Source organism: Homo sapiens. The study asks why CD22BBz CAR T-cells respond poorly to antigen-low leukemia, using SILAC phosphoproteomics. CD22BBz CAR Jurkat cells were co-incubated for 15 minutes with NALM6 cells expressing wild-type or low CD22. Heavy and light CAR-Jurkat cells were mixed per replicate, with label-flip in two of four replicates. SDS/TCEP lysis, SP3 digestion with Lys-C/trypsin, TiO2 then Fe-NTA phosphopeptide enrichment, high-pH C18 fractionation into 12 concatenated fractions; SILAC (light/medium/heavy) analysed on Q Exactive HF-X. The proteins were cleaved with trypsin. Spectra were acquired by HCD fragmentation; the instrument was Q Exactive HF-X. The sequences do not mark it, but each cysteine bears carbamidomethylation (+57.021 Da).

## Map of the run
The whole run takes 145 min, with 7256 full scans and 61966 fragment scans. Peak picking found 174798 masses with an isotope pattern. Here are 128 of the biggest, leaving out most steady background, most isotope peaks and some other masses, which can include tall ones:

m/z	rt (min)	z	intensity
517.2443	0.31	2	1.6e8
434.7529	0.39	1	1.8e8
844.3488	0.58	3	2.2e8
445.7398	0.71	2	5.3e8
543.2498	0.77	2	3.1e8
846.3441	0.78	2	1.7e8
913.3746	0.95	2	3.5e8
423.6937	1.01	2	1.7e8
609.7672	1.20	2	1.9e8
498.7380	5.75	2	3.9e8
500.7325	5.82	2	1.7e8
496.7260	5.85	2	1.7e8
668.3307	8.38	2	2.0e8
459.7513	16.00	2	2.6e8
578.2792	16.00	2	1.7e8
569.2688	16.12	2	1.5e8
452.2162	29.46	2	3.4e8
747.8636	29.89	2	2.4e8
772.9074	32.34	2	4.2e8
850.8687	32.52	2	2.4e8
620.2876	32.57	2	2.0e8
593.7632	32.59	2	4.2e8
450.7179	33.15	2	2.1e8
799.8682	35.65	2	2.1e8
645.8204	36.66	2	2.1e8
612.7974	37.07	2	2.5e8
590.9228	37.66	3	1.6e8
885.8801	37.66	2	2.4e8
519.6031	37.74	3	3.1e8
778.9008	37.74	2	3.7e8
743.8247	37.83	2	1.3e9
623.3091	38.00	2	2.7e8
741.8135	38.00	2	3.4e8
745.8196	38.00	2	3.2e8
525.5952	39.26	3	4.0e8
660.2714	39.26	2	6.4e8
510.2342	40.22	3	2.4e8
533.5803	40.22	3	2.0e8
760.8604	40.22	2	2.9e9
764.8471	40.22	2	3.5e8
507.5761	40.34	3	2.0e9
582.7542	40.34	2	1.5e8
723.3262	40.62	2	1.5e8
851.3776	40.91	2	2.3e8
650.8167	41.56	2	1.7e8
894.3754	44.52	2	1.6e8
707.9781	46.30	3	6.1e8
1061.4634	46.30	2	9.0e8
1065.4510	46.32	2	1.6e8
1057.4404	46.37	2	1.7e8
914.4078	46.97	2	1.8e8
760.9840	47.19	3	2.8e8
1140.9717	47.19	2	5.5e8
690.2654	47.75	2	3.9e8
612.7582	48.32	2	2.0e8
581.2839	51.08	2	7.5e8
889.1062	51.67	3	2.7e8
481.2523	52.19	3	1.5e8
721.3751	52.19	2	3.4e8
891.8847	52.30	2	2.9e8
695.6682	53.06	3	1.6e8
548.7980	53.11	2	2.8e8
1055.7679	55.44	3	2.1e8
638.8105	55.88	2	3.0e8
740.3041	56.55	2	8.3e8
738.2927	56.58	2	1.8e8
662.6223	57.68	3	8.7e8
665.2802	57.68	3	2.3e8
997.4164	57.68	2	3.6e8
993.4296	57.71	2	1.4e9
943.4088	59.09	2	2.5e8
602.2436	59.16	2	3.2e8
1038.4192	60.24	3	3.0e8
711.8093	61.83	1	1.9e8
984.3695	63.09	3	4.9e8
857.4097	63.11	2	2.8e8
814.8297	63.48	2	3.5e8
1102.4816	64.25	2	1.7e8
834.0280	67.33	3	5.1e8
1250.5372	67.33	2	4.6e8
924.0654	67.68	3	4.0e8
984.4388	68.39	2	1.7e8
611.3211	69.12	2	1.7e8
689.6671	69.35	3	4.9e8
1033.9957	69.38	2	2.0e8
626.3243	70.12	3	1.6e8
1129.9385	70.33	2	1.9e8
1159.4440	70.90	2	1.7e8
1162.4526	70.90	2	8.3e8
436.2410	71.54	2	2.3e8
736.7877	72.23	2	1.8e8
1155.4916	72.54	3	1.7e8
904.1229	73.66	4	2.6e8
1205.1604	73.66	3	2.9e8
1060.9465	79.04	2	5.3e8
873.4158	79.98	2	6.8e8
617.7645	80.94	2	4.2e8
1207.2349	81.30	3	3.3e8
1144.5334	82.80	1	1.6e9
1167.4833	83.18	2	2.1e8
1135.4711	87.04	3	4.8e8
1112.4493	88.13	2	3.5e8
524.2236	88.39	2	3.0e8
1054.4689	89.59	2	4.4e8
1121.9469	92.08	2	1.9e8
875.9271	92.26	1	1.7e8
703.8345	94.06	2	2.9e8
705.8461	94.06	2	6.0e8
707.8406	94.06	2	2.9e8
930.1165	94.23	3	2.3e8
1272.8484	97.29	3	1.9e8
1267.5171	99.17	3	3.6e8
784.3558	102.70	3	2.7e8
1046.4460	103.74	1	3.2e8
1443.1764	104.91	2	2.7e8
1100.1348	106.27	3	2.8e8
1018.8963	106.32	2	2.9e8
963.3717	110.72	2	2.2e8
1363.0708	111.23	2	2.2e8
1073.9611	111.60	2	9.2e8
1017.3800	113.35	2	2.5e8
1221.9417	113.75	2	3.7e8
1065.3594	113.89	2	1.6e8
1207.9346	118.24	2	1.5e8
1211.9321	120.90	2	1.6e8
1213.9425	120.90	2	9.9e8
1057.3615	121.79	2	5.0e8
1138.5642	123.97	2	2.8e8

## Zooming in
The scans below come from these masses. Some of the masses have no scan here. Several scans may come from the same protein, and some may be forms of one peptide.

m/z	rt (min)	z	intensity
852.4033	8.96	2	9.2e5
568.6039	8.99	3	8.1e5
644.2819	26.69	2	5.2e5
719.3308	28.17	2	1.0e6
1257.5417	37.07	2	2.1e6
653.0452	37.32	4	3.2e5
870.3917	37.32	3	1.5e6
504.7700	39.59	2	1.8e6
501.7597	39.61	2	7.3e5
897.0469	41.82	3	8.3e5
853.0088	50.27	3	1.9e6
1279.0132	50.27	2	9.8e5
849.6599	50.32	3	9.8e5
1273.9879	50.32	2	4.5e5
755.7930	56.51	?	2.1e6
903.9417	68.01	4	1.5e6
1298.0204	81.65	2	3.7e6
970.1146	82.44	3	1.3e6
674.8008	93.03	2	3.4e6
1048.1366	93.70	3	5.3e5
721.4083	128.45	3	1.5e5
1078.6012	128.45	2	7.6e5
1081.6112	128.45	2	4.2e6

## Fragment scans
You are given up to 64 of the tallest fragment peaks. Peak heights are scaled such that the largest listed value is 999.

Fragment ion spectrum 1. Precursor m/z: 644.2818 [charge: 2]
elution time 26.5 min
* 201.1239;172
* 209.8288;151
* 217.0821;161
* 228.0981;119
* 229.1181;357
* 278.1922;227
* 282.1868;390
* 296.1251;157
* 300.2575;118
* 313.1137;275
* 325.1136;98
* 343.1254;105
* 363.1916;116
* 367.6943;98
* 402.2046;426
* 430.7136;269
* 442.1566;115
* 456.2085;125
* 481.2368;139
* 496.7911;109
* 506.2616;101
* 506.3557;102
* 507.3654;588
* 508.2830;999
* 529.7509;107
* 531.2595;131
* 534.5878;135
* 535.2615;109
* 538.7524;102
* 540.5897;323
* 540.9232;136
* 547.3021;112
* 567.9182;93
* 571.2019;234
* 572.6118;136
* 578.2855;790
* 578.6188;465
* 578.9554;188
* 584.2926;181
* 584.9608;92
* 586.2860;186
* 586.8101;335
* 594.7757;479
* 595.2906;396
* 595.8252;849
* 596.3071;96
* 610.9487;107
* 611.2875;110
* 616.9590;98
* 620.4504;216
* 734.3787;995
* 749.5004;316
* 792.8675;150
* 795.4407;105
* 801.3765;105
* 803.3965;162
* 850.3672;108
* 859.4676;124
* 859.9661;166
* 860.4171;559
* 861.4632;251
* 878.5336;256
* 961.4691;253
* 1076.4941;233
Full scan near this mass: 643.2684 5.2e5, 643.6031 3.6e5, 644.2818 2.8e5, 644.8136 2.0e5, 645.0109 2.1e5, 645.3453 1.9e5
Peptide candidates: {"LDTGS[Phospho]PEPETR[Label:13C(6)]": "99%"}
From: Little elongation complex subunit 1 (ICE1, Q9Y2F5)
Annotation:
mz,ion
508.2830,y4
734.3787,y6
860.4171,y8-H3PO4
402.2046,y7-H3PO4++
595.2906,precursor-H3PO4++
282.1868,y2
229.1181,b2
430.7136,y8-H3PO4++
961.4691,y9-H3PO4
1076.4941,y10-H3PO4
201.1239,a2
803.3965,y7-H3PO4
481.2368,y9-H3PO4++
456.2085,b5-H3PO4
538.7524,y10-H3PO4++
367.6943,y6++

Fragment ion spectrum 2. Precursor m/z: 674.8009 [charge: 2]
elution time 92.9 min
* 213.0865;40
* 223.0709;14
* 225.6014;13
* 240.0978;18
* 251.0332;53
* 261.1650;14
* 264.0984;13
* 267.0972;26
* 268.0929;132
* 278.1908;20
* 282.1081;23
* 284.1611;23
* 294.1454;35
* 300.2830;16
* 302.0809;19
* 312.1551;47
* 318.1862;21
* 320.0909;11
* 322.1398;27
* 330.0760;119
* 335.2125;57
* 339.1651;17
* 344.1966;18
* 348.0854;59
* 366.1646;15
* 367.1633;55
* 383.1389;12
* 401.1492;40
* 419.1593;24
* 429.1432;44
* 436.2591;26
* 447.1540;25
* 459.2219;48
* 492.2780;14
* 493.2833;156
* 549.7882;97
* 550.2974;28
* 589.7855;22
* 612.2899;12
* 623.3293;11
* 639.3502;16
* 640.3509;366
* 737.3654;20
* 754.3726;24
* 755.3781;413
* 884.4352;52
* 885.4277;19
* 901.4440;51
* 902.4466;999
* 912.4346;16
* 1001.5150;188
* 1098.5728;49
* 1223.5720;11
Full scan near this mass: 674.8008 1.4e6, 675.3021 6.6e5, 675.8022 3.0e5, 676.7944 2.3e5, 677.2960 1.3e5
Peptide candidates: not identified

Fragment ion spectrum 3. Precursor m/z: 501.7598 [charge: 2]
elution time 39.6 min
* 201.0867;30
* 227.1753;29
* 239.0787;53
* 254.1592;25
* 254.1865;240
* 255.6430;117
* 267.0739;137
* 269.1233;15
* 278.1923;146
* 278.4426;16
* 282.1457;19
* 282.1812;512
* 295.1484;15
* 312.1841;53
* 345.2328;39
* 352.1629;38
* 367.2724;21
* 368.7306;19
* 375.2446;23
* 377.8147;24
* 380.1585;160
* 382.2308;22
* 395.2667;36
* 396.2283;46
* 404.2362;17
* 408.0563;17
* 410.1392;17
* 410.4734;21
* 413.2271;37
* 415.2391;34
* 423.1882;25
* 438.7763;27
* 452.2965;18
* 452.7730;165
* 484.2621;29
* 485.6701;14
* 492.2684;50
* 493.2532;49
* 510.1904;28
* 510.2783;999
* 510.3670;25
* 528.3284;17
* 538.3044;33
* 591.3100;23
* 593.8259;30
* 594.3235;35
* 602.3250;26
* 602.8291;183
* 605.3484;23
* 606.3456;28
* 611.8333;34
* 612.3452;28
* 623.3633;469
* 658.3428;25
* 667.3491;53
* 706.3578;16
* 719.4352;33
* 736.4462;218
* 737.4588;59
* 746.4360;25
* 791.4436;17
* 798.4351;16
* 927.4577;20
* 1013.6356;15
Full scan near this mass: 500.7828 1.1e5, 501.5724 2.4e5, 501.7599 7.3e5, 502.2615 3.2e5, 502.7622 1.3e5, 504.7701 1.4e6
Peptide candidates: {"S[Phospho]VLLPTHR": "99%"}
From: RNA demethylase ALKBH5 (ALKBH5, Q6P6C2)
Annotation:
mz,ion
510.2783,y4
282.1812,b3-H3PO4
623.3633,y5
736.4462,y6
452.7730,precursor-H3PO4++
380.1585,b3
267.0739,b2
255.6430,y4++
239.0787,a2
492.2684,y4-H2O
352.1629,a3
413.2271,y3
395.2667,b4-H3PO4
227.1753,LL internal
605.3484,y5-H2O
368.7306,y6++
295.1484,y2-NH3

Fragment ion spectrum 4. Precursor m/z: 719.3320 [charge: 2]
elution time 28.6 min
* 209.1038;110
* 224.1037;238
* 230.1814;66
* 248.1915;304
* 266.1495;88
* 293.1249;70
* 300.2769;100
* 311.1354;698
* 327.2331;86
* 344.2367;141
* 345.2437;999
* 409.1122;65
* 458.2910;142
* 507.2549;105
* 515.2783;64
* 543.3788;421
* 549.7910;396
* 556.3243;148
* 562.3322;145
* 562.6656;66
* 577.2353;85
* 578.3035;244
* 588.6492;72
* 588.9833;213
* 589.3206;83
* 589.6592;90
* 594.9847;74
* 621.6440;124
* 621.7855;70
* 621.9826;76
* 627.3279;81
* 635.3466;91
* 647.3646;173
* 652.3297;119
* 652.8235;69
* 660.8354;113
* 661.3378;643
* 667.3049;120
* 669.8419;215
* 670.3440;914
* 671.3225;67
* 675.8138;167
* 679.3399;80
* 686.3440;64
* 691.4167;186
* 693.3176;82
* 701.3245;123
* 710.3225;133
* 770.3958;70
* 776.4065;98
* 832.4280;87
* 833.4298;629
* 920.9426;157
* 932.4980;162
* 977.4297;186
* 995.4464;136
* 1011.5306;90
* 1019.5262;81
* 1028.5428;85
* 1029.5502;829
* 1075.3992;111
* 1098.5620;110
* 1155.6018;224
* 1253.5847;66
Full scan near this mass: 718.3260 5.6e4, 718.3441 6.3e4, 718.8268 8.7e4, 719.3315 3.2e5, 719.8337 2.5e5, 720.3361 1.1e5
Peptide candidates: {"SPGS[Phospho]PVGEGTGSPPK[Label:2H(4)]": "99%"}
From: Alpha-adducin (ADD1, P35611)
Annotation:
mz,ion
345.2437,y3
670.3440,precursor-H3PO4++
1029.5502,y11
311.1354,b4-H3PO4
833.4298,y9
549.7910,y12-H3PO4++
248.1915,y2
578.3035,y13-H3PO4++
224.1037,b3-H2O
1155.6018,y13-H3PO4
647.3646,y7
675.8138,y14++
932.4980,y10
995.4464,b12-H3PO4
710.3225,precursor-H2O++
667.3049,y14-NH3++
1075.3992,b12-H2O
1098.5620,y12-H3PO4
507.2549,b6-H3PO4
776.4065,y8
1011.5306,y11-H2O
327.2331,y3-H2O
693.3176,b8-H3PO4
230.1814,y2-H2O
409.1122,b4
515.2783,y11++

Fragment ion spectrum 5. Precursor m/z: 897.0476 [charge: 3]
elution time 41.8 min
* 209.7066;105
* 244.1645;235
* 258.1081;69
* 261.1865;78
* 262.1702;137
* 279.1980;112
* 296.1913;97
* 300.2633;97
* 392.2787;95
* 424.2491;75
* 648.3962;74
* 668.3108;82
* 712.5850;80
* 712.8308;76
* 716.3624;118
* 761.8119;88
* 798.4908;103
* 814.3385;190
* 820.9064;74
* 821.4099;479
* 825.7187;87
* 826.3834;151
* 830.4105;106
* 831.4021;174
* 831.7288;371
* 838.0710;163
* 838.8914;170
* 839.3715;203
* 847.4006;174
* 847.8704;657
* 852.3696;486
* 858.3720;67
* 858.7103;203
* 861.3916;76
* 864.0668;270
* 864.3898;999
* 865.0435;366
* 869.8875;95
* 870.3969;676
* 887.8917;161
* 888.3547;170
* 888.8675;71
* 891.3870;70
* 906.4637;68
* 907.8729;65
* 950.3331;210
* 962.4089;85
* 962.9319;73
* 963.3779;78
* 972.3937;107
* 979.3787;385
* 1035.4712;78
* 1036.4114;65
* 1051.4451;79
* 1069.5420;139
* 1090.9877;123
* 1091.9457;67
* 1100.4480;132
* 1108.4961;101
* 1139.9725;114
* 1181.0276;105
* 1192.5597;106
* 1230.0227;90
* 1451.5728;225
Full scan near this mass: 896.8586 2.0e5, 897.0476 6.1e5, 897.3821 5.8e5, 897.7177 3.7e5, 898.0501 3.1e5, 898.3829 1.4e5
Peptide candidates: {"K[Label:2H(4)]YQEDS[Phospho]DPER[Label:13C(6)]S[Phospho]DYEEQQLQK[Label:2H(4)]": "99%"}
From: RNA demethylase ALKBH5 (ALKBH5, Q6P6C2)
Annotation:
mz,ion
864.3898,precursor-H3PO4+++
870.3969,y13++
852.3696,b7-H3PO4
821.4099,y13-H3PO4++
950.3331,b7
1069.5420,y8
262.1702,y2-NH3
1100.4480,b17-H3PO4++
279.1980,y2
972.3937,b15-H3PO4++
296.1913,b2
392.2787,y3
1230.0227,y19-H3PO4++
761.8119,b12-H3PO4++
962.4089,y15-H3PO4++
668.3108,b5
261.1865,y2-H2O
861.3916,y13-H2O++
424.2491,b3
648.3962,y5
258.1081,QE internal
1036.4114,b16-H3PO4++
907.8729,b14-H3PO4++

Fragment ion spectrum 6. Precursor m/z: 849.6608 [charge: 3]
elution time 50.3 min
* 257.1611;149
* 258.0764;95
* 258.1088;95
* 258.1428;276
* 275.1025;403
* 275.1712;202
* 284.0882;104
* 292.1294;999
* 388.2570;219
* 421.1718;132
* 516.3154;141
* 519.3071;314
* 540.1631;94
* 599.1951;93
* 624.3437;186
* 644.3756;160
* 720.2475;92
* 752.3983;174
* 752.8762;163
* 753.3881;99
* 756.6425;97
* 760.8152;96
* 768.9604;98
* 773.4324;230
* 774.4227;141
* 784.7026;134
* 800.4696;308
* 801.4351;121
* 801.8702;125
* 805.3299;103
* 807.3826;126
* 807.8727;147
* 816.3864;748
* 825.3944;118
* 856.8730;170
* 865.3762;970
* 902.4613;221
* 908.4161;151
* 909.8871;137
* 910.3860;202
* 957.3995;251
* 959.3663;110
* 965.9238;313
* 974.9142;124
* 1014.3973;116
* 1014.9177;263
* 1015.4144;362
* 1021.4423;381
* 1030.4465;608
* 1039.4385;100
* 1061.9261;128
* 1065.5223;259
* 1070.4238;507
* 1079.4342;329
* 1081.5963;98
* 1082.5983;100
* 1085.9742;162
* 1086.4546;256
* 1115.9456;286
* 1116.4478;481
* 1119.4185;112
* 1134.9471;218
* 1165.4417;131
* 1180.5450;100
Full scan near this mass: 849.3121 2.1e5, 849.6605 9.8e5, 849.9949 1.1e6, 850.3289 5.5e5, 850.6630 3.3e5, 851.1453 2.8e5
Peptide candidates: {"YQEDS[Phospho]DPERS[Phospho]DYEEQQLQK": "99%"}
From: RNA demethylase ALKBH5 (ALKBH5, Q6P6C2)
Annotation:
mz,ion
292.1294,b2
865.3762,y13++
816.3864,y13-H3PO4++
275.1025,b2-NH3
1015.4144,y16-H3PO4++ isotope
1079.4342,y17-H3PO4++
258.1428,y2-NH3
1014.9177,y16-H3PO4++
1065.5223,y8
957.3995,y15-H3PO4++
902.4613,y7
388.2570,y3
275.1712,y2
856.8730,y13-NH3++
644.3756,y5
257.1611,y2-H2O
516.3154,y4
421.1718,b3
1119.4185,y17-H2O++
1180.5450,y9
258.1088,QE internal
720.2475,b6-H3PO4

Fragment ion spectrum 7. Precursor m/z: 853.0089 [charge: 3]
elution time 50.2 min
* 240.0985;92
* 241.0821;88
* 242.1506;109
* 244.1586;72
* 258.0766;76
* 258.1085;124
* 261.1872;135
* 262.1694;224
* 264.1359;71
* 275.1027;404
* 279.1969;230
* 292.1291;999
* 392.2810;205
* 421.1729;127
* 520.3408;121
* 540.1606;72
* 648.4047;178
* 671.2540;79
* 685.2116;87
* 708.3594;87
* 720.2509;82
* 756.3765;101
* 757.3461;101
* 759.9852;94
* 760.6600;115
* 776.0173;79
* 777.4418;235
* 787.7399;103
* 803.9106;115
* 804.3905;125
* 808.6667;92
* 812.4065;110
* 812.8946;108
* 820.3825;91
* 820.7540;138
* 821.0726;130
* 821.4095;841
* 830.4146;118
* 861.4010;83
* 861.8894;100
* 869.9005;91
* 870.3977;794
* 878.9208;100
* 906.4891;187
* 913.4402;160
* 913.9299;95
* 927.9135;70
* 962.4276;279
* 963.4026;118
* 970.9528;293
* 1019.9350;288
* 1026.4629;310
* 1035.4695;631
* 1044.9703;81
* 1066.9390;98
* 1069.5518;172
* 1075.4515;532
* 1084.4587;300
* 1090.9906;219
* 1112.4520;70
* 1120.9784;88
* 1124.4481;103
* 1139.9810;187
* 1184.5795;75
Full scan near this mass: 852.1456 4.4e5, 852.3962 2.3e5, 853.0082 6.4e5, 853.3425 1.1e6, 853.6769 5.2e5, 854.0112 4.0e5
Compared with scan 5, the neutral mass is about 132.12 Da lighter. The peaks in common include that scan's y2, y3, y5, y8 and y13++. Shifted by that mass: scan 5's b3 to 292.1291 (b2 here).
Peptide candidates: {"YQEDS[Phospho]DPER[Label:13C(6)]S[Phospho]DYEEQQLQK[Label:2H(4)]": "99%"}
From: RNA demethylase ALKBH5 (ALKBH5, Q6P6C2)
Annotation:
mz,ion
292.1291,b2
821.4095,y13-H3PO4++
870.3977,y13++
275.1027,b2-NH3
1084.4587,y17-H3PO4++
1019.9350,y16-H3PO4++
962.4276,y15-H3PO4++
777.4418,y6
279.1969,y2
262.1694,y2-NH3
392.2810,y3
906.4891,y7
648.4047,y5
1069.5518,y8
261.1872,y2-H2O
421.1729,b3
258.1085,QE internal
520.3408,y4
242.1506,QL internal
1124.4481,y17-H2O++
757.3461,y11++
861.8894,y13-NH3++
878.9208,y14-H3PO4++
240.0985,QE-H2O internal
708.3594,y11-H3PO4++
861.4010,y13-H2O++
720.2509,b6-H3PO4
671.2540,PER[Label:13C(6)]S[Phospho]D internal
1184.5795,y9
264.1359,a2
927.9135,y14++

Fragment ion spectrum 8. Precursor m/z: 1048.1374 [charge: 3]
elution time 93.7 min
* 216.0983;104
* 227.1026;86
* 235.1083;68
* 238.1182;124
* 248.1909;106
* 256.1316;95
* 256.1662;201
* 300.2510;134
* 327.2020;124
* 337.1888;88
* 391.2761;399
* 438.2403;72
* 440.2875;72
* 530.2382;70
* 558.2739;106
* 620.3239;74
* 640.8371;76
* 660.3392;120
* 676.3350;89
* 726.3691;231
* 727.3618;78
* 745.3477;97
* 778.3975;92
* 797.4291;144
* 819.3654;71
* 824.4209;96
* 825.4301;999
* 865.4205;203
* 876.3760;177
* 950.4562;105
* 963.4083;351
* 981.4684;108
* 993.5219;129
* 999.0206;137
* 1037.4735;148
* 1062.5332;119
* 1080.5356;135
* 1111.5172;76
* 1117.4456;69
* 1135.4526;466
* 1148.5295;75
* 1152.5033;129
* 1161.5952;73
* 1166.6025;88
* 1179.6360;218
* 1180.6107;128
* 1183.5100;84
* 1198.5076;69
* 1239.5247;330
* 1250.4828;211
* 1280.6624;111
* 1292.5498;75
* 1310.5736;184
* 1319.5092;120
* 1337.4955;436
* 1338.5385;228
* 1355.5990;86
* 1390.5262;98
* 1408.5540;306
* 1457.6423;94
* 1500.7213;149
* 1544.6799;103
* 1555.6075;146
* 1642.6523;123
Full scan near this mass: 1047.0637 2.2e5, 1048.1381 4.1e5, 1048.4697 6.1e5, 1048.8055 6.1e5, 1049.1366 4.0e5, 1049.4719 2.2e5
Peptide candidates: {"K[Label:2H(4)]YSDVEVPASVTGYSFASDGDSGTCS[Phospho]PLR[Label:13C(6)]": "99%"}
From: Alpha-adducin (ADD1, P35611)
Annotation:
mz,ion
825.4301,b7
1135.4526,y10
391.2761,y3
963.4083,y8
1239.5247,y12-H3PO4
1408.5540,y13
726.3691,b6
1250.4828,y11
865.4205,y8-H3PO4
1310.5736,y13-H3PO4
876.3760,y7
1037.4735,y10-H3PO4
1555.6075,y14
797.4291,a7
993.5219,b9
1152.5033,y11-H3PO4
238.1182,PAS-H2O internal
1642.6523,y15
660.3392,b13-H2O++
1319.5092,y12-H2O
1062.5332,b10-H2O
1280.6624,b12
558.2739,y4
1544.6799,y15-H3PO4
1390.5262,y13-H2O
256.1316,PAS internal
1457.6423,y14-H3PO4
778.3975,y7-H3PO4
640.8371,b12++
620.3239,y5-H3PO4
1117.4456,y10-H2O
235.1083,SF internal

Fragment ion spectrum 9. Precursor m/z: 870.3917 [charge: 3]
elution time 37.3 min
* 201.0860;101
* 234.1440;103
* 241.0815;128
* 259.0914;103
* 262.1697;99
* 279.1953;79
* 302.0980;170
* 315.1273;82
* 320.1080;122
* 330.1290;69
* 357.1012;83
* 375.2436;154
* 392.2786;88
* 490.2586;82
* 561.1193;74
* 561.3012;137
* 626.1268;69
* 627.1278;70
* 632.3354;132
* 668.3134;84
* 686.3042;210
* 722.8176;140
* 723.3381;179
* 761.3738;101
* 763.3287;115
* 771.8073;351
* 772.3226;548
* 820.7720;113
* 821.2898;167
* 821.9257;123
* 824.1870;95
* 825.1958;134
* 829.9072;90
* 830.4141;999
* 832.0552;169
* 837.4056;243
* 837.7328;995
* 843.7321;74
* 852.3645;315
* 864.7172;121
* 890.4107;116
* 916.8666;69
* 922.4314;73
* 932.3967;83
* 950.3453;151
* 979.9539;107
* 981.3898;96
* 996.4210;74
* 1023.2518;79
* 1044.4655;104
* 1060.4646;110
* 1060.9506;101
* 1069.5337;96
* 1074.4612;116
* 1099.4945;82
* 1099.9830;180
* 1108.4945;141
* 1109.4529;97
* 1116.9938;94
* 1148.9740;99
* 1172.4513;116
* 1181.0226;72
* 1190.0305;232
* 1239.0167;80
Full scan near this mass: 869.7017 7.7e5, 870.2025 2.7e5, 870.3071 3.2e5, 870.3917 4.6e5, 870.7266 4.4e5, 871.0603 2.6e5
Against scan 5, this peptide measures about 79.97 Da lighter. Shared peaks include scan 5's b5, b7, y2, y3 and y8. Shifted by that mass, divided by the ion's charge: that scan's y13++ to 830.4141.
Peptide candidates: {"K[Label:2H(4)]YQEDS[Phospho]DPER[Label:13C(6)]SDYEEQQLQK[Label:2H(4)]": "99%"}
From: RNA demethylase ALKBH5 (ALKBH5, Q6P6C2)
Annotation:
mz,ion
830.4141,y13++
837.7328,precursor-H3PO4+++
852.3645,b7-H3PO4
1190.0305,y19-H3PO4++
950.3453,b7
1108.4945,y18-H3PO4++
241.0815,EE-H2O internal
864.7172,precursor-NH3+++
1060.4646,b17-H3PO4++
979.9539,y16-H3PO4++
1044.4655,y17-H3PO4++
259.0914,EE internal
262.1697,y2-NH3
1148.9740,y18-NH3++
1109.4529,b17++
1069.5337,y8
981.3898,b15++
1116.9938,b18-H3PO4++
392.2786,y3
668.3134,b5
932.3967,b15-H3PO4++
1239.0167,y19++
279.1953,y2
996.4210,b16-H3PO4++
922.4314,y15-H3PO4++
1181.0226,b19-H3PO4++
916.8666,b14++

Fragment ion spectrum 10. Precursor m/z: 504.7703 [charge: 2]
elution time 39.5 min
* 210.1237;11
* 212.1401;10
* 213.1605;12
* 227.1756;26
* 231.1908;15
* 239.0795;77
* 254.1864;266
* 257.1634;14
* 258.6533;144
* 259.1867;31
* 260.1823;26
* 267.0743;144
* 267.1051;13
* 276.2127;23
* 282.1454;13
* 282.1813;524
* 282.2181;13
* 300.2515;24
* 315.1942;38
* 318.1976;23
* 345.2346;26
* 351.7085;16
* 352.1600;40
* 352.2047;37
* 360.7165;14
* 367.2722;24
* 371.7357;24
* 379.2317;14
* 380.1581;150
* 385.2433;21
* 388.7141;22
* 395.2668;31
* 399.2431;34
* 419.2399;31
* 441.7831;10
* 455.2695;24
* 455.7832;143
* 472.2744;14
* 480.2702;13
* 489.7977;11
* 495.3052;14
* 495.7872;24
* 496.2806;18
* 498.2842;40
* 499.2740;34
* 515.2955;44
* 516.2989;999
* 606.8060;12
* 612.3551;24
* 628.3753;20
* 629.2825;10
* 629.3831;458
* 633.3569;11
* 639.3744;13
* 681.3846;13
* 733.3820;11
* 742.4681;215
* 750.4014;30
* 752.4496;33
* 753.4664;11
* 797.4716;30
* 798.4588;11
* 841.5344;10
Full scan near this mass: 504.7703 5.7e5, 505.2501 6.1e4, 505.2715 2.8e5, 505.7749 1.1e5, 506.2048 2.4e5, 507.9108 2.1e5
Compared with scan 3, this peptide measures about 6.02 Da heavier. Recurring here: that scan's b2 and b3. Shifted by that mass, divided by the ion's charge: scan 3's y4 to 516.2989, y4++ to 258.6533, y5 to 629.3831, y6 to 742.4681, y6++ to 371.7357.
Peptide candidates: {"S[Phospho]VLLPTHR[Label:13C(6)]": "99%"}
From: RNA demethylase ALKBH5 (ALKBH5, Q6P6C2)
Annotation:
mz,ion
516.2989,y4
282.1813,b3-H3PO4
629.3831,y5
742.4681,y6
380.1581,b3
258.6533,y4++
267.0743,b2
455.7832,precursor-H3PO4++
239.0795,a2
352.1600,a3
498.2842,y4-H2O
315.1942,y5++
499.2740,y4-NH3
395.2668,b4-H3PO4
227.1756,LL internal
612.3551,y5-NH3
371.7357,y6++
318.1976,y2
213.1605,VL internal
841.5344,y7

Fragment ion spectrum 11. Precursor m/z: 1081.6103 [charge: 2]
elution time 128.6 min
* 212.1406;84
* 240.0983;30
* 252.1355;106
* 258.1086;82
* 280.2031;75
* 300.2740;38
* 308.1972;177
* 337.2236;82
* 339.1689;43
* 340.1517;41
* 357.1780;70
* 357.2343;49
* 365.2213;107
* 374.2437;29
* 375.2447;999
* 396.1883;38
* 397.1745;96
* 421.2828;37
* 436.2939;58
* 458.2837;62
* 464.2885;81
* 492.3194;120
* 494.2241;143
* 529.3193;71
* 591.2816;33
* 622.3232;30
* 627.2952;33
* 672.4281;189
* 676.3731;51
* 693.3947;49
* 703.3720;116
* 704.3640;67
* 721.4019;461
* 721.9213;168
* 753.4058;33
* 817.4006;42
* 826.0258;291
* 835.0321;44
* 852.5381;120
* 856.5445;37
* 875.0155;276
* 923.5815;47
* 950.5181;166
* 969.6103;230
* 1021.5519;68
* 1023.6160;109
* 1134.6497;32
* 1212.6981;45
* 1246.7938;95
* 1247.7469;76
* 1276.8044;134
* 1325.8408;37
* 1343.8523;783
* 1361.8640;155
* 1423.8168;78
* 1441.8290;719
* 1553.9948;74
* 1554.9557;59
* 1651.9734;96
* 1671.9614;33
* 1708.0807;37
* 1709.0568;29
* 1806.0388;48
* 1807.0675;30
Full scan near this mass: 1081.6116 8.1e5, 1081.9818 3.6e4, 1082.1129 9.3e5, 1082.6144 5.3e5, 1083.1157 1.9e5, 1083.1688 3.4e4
Peptide candidates: {"QEVGPPLPPLLAPLIAT[Phospho]PPR[Label:13C(6)]": "99%"}
From: Little elongation complex subunit 1 (ICE1, Q9Y2F5)
Annotation:
mz,ion
375.2447,y3
1343.8523,y13-H3PO4
1441.8290,y13
826.0258,y16-H3PO4++
875.0155,y16++
672.4281,y13-H3PO4++
308.1972,PPL internal
950.5181,y8
494.2241,b5-NH3
492.3194,PPLLA internal
852.5381,y8-H3PO4
703.3720,b7-H2O
365.2213,GPPL internal
252.1355,GPP internal
397.1745,b4-NH3
1651.9734,y15
1246.7938,y12-H3PO4
258.1086,b2
1423.8168,y13-H2O
1553.9948,y15-H3PO4
529.3193,y5-H3PO4
357.1780,b3
1021.5519,y9
704.3640,b7-NH3
458.2837,y4-H3PO4
357.2343,y3-H2O
1806.0388,y17
923.5815,y9-H3PO4
1212.6981,b12
339.1689,b3-H2O
340.1517,b3-NH3
396.1883,b4-H2O
1708.0807,y17-H3PO4
421.2828,LPPL internal
627.2952,y5
591.2816,b6-NH3
1134.6497,y10
240.0983,b2-H2O

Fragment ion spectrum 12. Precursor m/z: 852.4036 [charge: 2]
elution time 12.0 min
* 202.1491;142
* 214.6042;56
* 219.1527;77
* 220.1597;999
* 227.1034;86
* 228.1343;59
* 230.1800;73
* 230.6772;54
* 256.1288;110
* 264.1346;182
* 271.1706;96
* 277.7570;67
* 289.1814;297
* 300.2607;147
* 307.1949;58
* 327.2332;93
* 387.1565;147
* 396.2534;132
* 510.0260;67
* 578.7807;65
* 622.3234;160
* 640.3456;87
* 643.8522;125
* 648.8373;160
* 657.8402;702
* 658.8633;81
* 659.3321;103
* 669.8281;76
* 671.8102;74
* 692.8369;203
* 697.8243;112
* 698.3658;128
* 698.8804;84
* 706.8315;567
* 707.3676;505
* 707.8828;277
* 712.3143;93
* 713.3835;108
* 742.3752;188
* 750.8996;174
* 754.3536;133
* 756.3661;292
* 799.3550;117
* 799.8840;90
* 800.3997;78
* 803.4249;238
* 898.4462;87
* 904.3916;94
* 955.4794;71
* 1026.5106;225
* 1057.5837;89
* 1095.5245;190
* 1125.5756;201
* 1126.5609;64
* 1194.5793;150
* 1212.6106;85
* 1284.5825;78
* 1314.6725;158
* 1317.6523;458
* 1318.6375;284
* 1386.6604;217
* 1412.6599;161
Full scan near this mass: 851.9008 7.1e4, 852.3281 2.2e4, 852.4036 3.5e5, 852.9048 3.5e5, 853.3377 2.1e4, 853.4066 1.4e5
Peptide candidates: {"SK[Label:2H(4)]S[Phospho]PPK[Label:2H(4)]SPEEEGAVSS": "95%"}
From: Serine/arginine-rich splicing factor 2 (SRSF2, Q01130)
Annotation:
mz,ion
220.1597,b2
657.8402,b13-H3PO4++
706.8315,b13++
707.3676,b14-H3PO4++
1317.6523,y13
289.1814,b3-H3PO4
756.3661,b14++
803.4249,precursor-H3PO4++
1026.5106,b9
1386.6604,y14-H3PO4
750.8996,b15-H3PO4++
1412.6599,b13
622.3234,b12-H3PO4++
1314.6725,b13-H3PO4
387.1565,b3
202.1491,b2-H2O
697.8243,b13-H2O++
713.3835,b6
659.3321,y13++
904.3916,y9
327.2332,PPK[Label:2H(4)] internal
799.8840,b15++
1057.5837,b10-H3PO4
227.1034,PE internal
1284.5825,b11
230.1800,PK[Label:2H(4)] internal
228.1343,GAV internal

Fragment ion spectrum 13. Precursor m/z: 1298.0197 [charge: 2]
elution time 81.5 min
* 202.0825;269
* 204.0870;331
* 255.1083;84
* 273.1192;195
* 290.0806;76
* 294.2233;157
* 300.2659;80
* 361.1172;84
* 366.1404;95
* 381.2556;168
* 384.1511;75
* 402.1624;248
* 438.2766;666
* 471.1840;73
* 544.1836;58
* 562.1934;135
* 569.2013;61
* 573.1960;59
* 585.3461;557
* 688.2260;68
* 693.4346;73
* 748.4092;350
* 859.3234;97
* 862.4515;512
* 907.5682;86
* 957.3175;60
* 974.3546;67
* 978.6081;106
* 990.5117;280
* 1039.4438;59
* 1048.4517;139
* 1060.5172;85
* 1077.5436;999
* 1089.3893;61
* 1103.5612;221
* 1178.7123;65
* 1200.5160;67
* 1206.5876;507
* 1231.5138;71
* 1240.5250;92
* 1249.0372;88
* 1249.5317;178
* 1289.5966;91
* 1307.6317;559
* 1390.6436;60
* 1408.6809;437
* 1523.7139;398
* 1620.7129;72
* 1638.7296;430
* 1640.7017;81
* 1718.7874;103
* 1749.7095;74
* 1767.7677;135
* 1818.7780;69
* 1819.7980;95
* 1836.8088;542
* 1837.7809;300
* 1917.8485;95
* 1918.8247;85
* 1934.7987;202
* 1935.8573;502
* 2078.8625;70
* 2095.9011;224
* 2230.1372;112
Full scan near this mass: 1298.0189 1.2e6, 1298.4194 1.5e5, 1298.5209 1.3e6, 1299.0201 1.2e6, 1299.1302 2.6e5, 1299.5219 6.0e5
Peptide candidates: {"NSAECVS[Phospho]EDDTTESQNYFGSLR[Label:13C(6)]": "99%"}
From: Little elongation complex subunit 1 (ICE1, Q9Y2F5)
Annotation:
mz,ion
1077.5436,y9
438.2766,y4
1307.6317,y11
585.3461,y5
1836.8088,y16-H3PO4
862.4515,y7
1206.5876,y10
1935.8573,y17-H3PO4
1408.6809,y12
1638.7296,y14
1523.7139,y13
748.4092,y6
990.5117,y8
202.0825,b2
402.1624,b4
2095.9011,y18-H3PO4
273.1192,b3
1249.5317,precursor-H3PO4++ isotope
381.2556,y3
294.2233,y2
1048.4517,y18-H3PO4++
562.1934,b5
1767.7677,y15
859.3234,b8-H3PO4
1249.0372,precursor-H3PO4++
1060.5172,y9-NH3
361.1172,AEC internal
255.1083,b3-H2O
290.0806,EC internal
384.1511,b4-H2O
1620.7129,y14-H2O
974.3546,b9-H3PO4
1089.3893,b10-H3PO4
544.1836,b5-H2O

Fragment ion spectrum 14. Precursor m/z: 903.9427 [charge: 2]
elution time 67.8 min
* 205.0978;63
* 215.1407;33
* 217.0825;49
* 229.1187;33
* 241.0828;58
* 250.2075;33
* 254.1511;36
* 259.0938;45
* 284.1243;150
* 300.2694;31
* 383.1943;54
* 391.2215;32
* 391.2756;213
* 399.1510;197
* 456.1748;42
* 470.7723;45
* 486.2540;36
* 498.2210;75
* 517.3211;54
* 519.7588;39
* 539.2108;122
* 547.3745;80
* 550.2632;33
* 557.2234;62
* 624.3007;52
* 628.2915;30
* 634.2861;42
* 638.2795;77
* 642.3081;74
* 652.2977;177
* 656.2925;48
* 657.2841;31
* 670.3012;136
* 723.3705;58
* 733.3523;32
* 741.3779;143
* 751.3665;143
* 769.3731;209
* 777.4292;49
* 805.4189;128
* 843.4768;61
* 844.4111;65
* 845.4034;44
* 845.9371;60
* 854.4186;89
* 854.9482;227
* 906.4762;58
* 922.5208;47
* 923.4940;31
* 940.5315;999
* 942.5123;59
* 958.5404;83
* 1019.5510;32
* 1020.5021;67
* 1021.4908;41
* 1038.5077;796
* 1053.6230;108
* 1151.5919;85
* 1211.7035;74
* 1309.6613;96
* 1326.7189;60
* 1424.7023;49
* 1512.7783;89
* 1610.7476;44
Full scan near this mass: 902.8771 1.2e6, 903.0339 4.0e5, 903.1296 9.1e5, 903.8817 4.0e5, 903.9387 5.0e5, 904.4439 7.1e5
Peptide candidates: {"VPGEDGTLPPTQGS[Phospho]PLR[Label:13C(6)]": "98%"}
From: Little elongation complex subunit 1 (ICE1, Q9Y2F5)
Annotation:
mz,ion
940.5315,y9-H3PO4
1038.5077,y9
854.9482,precursor-H3PO4++
391.2756,y3
769.3731,b8
399.1510,PGED internal
284.1243,PGE internal
751.3665,b8-H2O
741.3779,a8
805.4189,y16-H3PO4++
1053.6230,y10-H3PO4
1309.6613,y12
854.4186,y16++
1512.7783,y15-H3PO4
1151.5919,y10
638.2795,b7-H2O
498.2210,b5
1211.7035,y12-H3PO4
1020.5021,y9-H2O
844.4111,y7
557.2234,PGEDGT internal
843.4768,y8-H3PO4
1326.7189,y13-H3PO4
517.3211,y5-H3PO4
383.1943,b4
1424.7023,y13
656.2925,b7
470.7723,y9-H3PO4++
845.4034,y16-H2O++
1610.7476,y15
456.1748,PGEDG internal
1021.4908,y9-NH3
519.7588,y9++
254.1511,b3
215.1407,TL internal
628.2915,a7

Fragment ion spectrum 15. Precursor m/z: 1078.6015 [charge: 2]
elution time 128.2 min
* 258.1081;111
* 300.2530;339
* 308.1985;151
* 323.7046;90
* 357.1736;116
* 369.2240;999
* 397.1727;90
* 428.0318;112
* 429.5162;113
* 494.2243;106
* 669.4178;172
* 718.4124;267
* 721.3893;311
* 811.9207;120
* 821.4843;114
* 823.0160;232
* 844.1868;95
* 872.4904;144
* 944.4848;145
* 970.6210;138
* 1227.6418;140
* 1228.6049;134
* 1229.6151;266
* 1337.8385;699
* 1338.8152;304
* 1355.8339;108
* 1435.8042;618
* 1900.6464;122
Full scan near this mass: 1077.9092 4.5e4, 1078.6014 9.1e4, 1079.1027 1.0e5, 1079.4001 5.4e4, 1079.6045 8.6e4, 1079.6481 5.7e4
Compared with scan 11, this peptide measures about 6.02 Da lighter. The peaks in common include that scan's b2 and b3. Moved by the same mass: that scan's y3 to 369.2240, y8 to 944.4848, y13 to 1435.8042.
Peptide candidates: {"QEVGPPLPPLLAPLIAT[Phospho]PPR": "90%"}
From: Little elongation complex subunit 1 (ICE1, Q9Y2F5)
Annotation:
mz,ion
369.2240,y3
1337.8385,y13-H3PO4
1435.8042,y13
721.3893,b7
718.4124,y13++
823.0160,y16-H3PO4++
669.4178,y13-H3PO4++
308.1985,PPL internal
944.4848,y8
357.1736,b3
258.1081,b2
494.2243,b5-NH3
397.1727,b4-NH3

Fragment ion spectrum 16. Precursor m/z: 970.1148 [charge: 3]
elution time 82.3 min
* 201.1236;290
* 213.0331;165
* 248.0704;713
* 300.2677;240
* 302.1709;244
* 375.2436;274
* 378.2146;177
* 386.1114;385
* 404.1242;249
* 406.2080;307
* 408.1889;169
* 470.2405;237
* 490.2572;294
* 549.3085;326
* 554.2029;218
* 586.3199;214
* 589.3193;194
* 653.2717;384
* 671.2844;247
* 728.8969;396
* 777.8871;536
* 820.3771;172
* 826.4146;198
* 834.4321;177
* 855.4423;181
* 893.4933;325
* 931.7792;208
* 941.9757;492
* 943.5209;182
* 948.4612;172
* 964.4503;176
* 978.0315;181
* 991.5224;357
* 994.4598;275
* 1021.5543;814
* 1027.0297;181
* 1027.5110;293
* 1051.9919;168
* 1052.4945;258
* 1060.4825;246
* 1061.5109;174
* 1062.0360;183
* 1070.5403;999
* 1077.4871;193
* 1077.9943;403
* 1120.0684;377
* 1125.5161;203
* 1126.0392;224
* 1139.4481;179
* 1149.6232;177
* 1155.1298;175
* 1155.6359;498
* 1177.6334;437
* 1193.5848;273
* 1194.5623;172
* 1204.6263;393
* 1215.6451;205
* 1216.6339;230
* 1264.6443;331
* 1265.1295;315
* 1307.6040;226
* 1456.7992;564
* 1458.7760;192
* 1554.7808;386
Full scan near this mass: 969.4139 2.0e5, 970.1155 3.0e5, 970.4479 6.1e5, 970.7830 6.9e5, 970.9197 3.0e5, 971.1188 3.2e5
Peptide candidates: {"SCSS[Phospho]PAVSAVSQLPLS[Phospho]PK[Label:2H(4)]ETVESHDK[Label:2H(4)]": "75%", "SCS[Phospho]SPAVSAVSQLPLS[Phospho]PK[Label:2H(4)]ETVESHDK[Label:2H(4)]": "15%"}
From: Little elongation complex subunit 1 (ICE1, Q9Y2F5)
Annotation under the best match:
mz,ion
1070.5403,y19++
1021.5543,y19-H3PO4++
248.0704,b2
1456.7992,y13-H3PO4
777.8871,y13++
941.9757,y16++
1177.6334,y10
728.8969,y13-H3PO4++
1554.7808,y13
1120.0684,y20++
490.2572,y4
201.1236,TV internal
404.1242,b4-H3PO4
671.2844,b7-H3PO4
589.3193,y10++
1062.0360,y19-NH3++
1027.0297,y18++
978.0315,y18-H3PO4++
834.4321,y14++
964.4503,precursor-NH3+++
1155.1298,y22-H3PO4++
948.4612,y8

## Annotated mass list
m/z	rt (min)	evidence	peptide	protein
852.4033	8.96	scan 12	SK[Label:2H(4)]S[Phospho]PPK[Label:2H(4)]SPEEEGAVSS	SRSF2
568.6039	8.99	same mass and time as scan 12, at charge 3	SK[Label:2H(4)]S[Phospho]PPK[Label:2H(4)]SPEEEGAVSS	SRSF2
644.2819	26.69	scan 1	LDTGS[Phospho]PEPETR[Label:13C(6)]	ICE1
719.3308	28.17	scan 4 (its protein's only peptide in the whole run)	SPGS[Phospho]PVGEGTGSPPK[Label:2H(4)]	ADD1 (rests on one peptide)
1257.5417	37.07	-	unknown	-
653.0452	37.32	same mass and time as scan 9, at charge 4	K[Label:2H(4)]YQEDS[Phospho]DPER[Label:13C(6)]SDYEEQQLQK[Label:2H(4)]	ALKBH5
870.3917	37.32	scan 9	K[Label:2H(4)]YQEDS[Phospho]DPER[Label:13C(6)]SDYEEQQLQK[Label:2H(4)]	ALKBH5
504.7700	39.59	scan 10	S[Phospho]VLLPTHR[Label:13C(6)]	ALKBH5
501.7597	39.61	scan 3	S[Phospho]VLLPTHR	ALKBH5
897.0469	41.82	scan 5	K[Label:2H(4)]YQEDS[Phospho]DPER[Label:13C(6)]S[Phospho]DYEEQQLQK[Label:2H(4)]	ALKBH5
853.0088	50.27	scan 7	YQEDS[Phospho]DPER[Label:13C(6)]S[Phospho]DYEEQQLQK[Label:2H(4)]	ALKBH5
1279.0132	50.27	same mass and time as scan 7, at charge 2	YQEDS[Phospho]DPER[Label:13C(6)]S[Phospho]DYEEQQLQK[Label:2H(4)]	ALKBH5
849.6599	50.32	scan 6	YQEDS[Phospho]DPERS[Phospho]DYEEQQLQK	ALKBH5
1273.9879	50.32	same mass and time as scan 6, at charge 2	YQEDS[Phospho]DPERS[Phospho]DYEEQQLQK	ALKBH5
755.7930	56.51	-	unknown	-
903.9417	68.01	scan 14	VPGEDGTLPPTQGS[Phospho]PLR[Label:13C(6)]	ICE1
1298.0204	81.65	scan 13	NSAECVS[Phospho]EDDTTESQNYFGSLR[Label:13C(6)]	ICE1
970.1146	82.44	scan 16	SCSS[Phospho]PAVSAVSQLPLS[Phospho]PK[Label:2H(4)]ETVESHDK[Label:2H(4)] (site uncertain)	ICE1
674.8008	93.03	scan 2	unknown	-
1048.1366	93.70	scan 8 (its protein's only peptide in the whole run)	K[Label:2H(4)]YSDVEVPASVTGYSFASDGDSGTCS[Phospho]PLR[Label:13C(6)]	ADD1 (rests on one peptide)
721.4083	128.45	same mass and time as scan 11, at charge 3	QEVGPPLPPLLAPLIAT[Phospho]PPR[Label:13C(6)]	ICE1
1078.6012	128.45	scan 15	QEVGPPLPPLLAPLIAT[Phospho]PPR	ICE1
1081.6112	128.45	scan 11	QEVGPPLPPLLAPLIAT[Phospho]PPR[Label:13C(6)]	ICE1

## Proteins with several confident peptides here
- Scans 1, 11, 13, 14, 15 and 16: 5 peptides of Little elongation complex subunit 1 (ICE1, Q9Y2F5). These scans cover residues 242-258, 387-408, 1626-1645, 1850-1860 and 1888-1913 of its 2266 residues.
- Scans 3, 5, 6, 7, 9 and 10: 3 peptides of RNA demethylase ALKBH5 (ALKBH5, Q6P6C2). These scans cover residues 59-78 and 350-357 of its 394 residues.
- Scans 4 and 8: 2 peptides of Alpha-adducin (ADD1, P35611). These scans cover residues 355-369 and 406-434 of its 737 residues.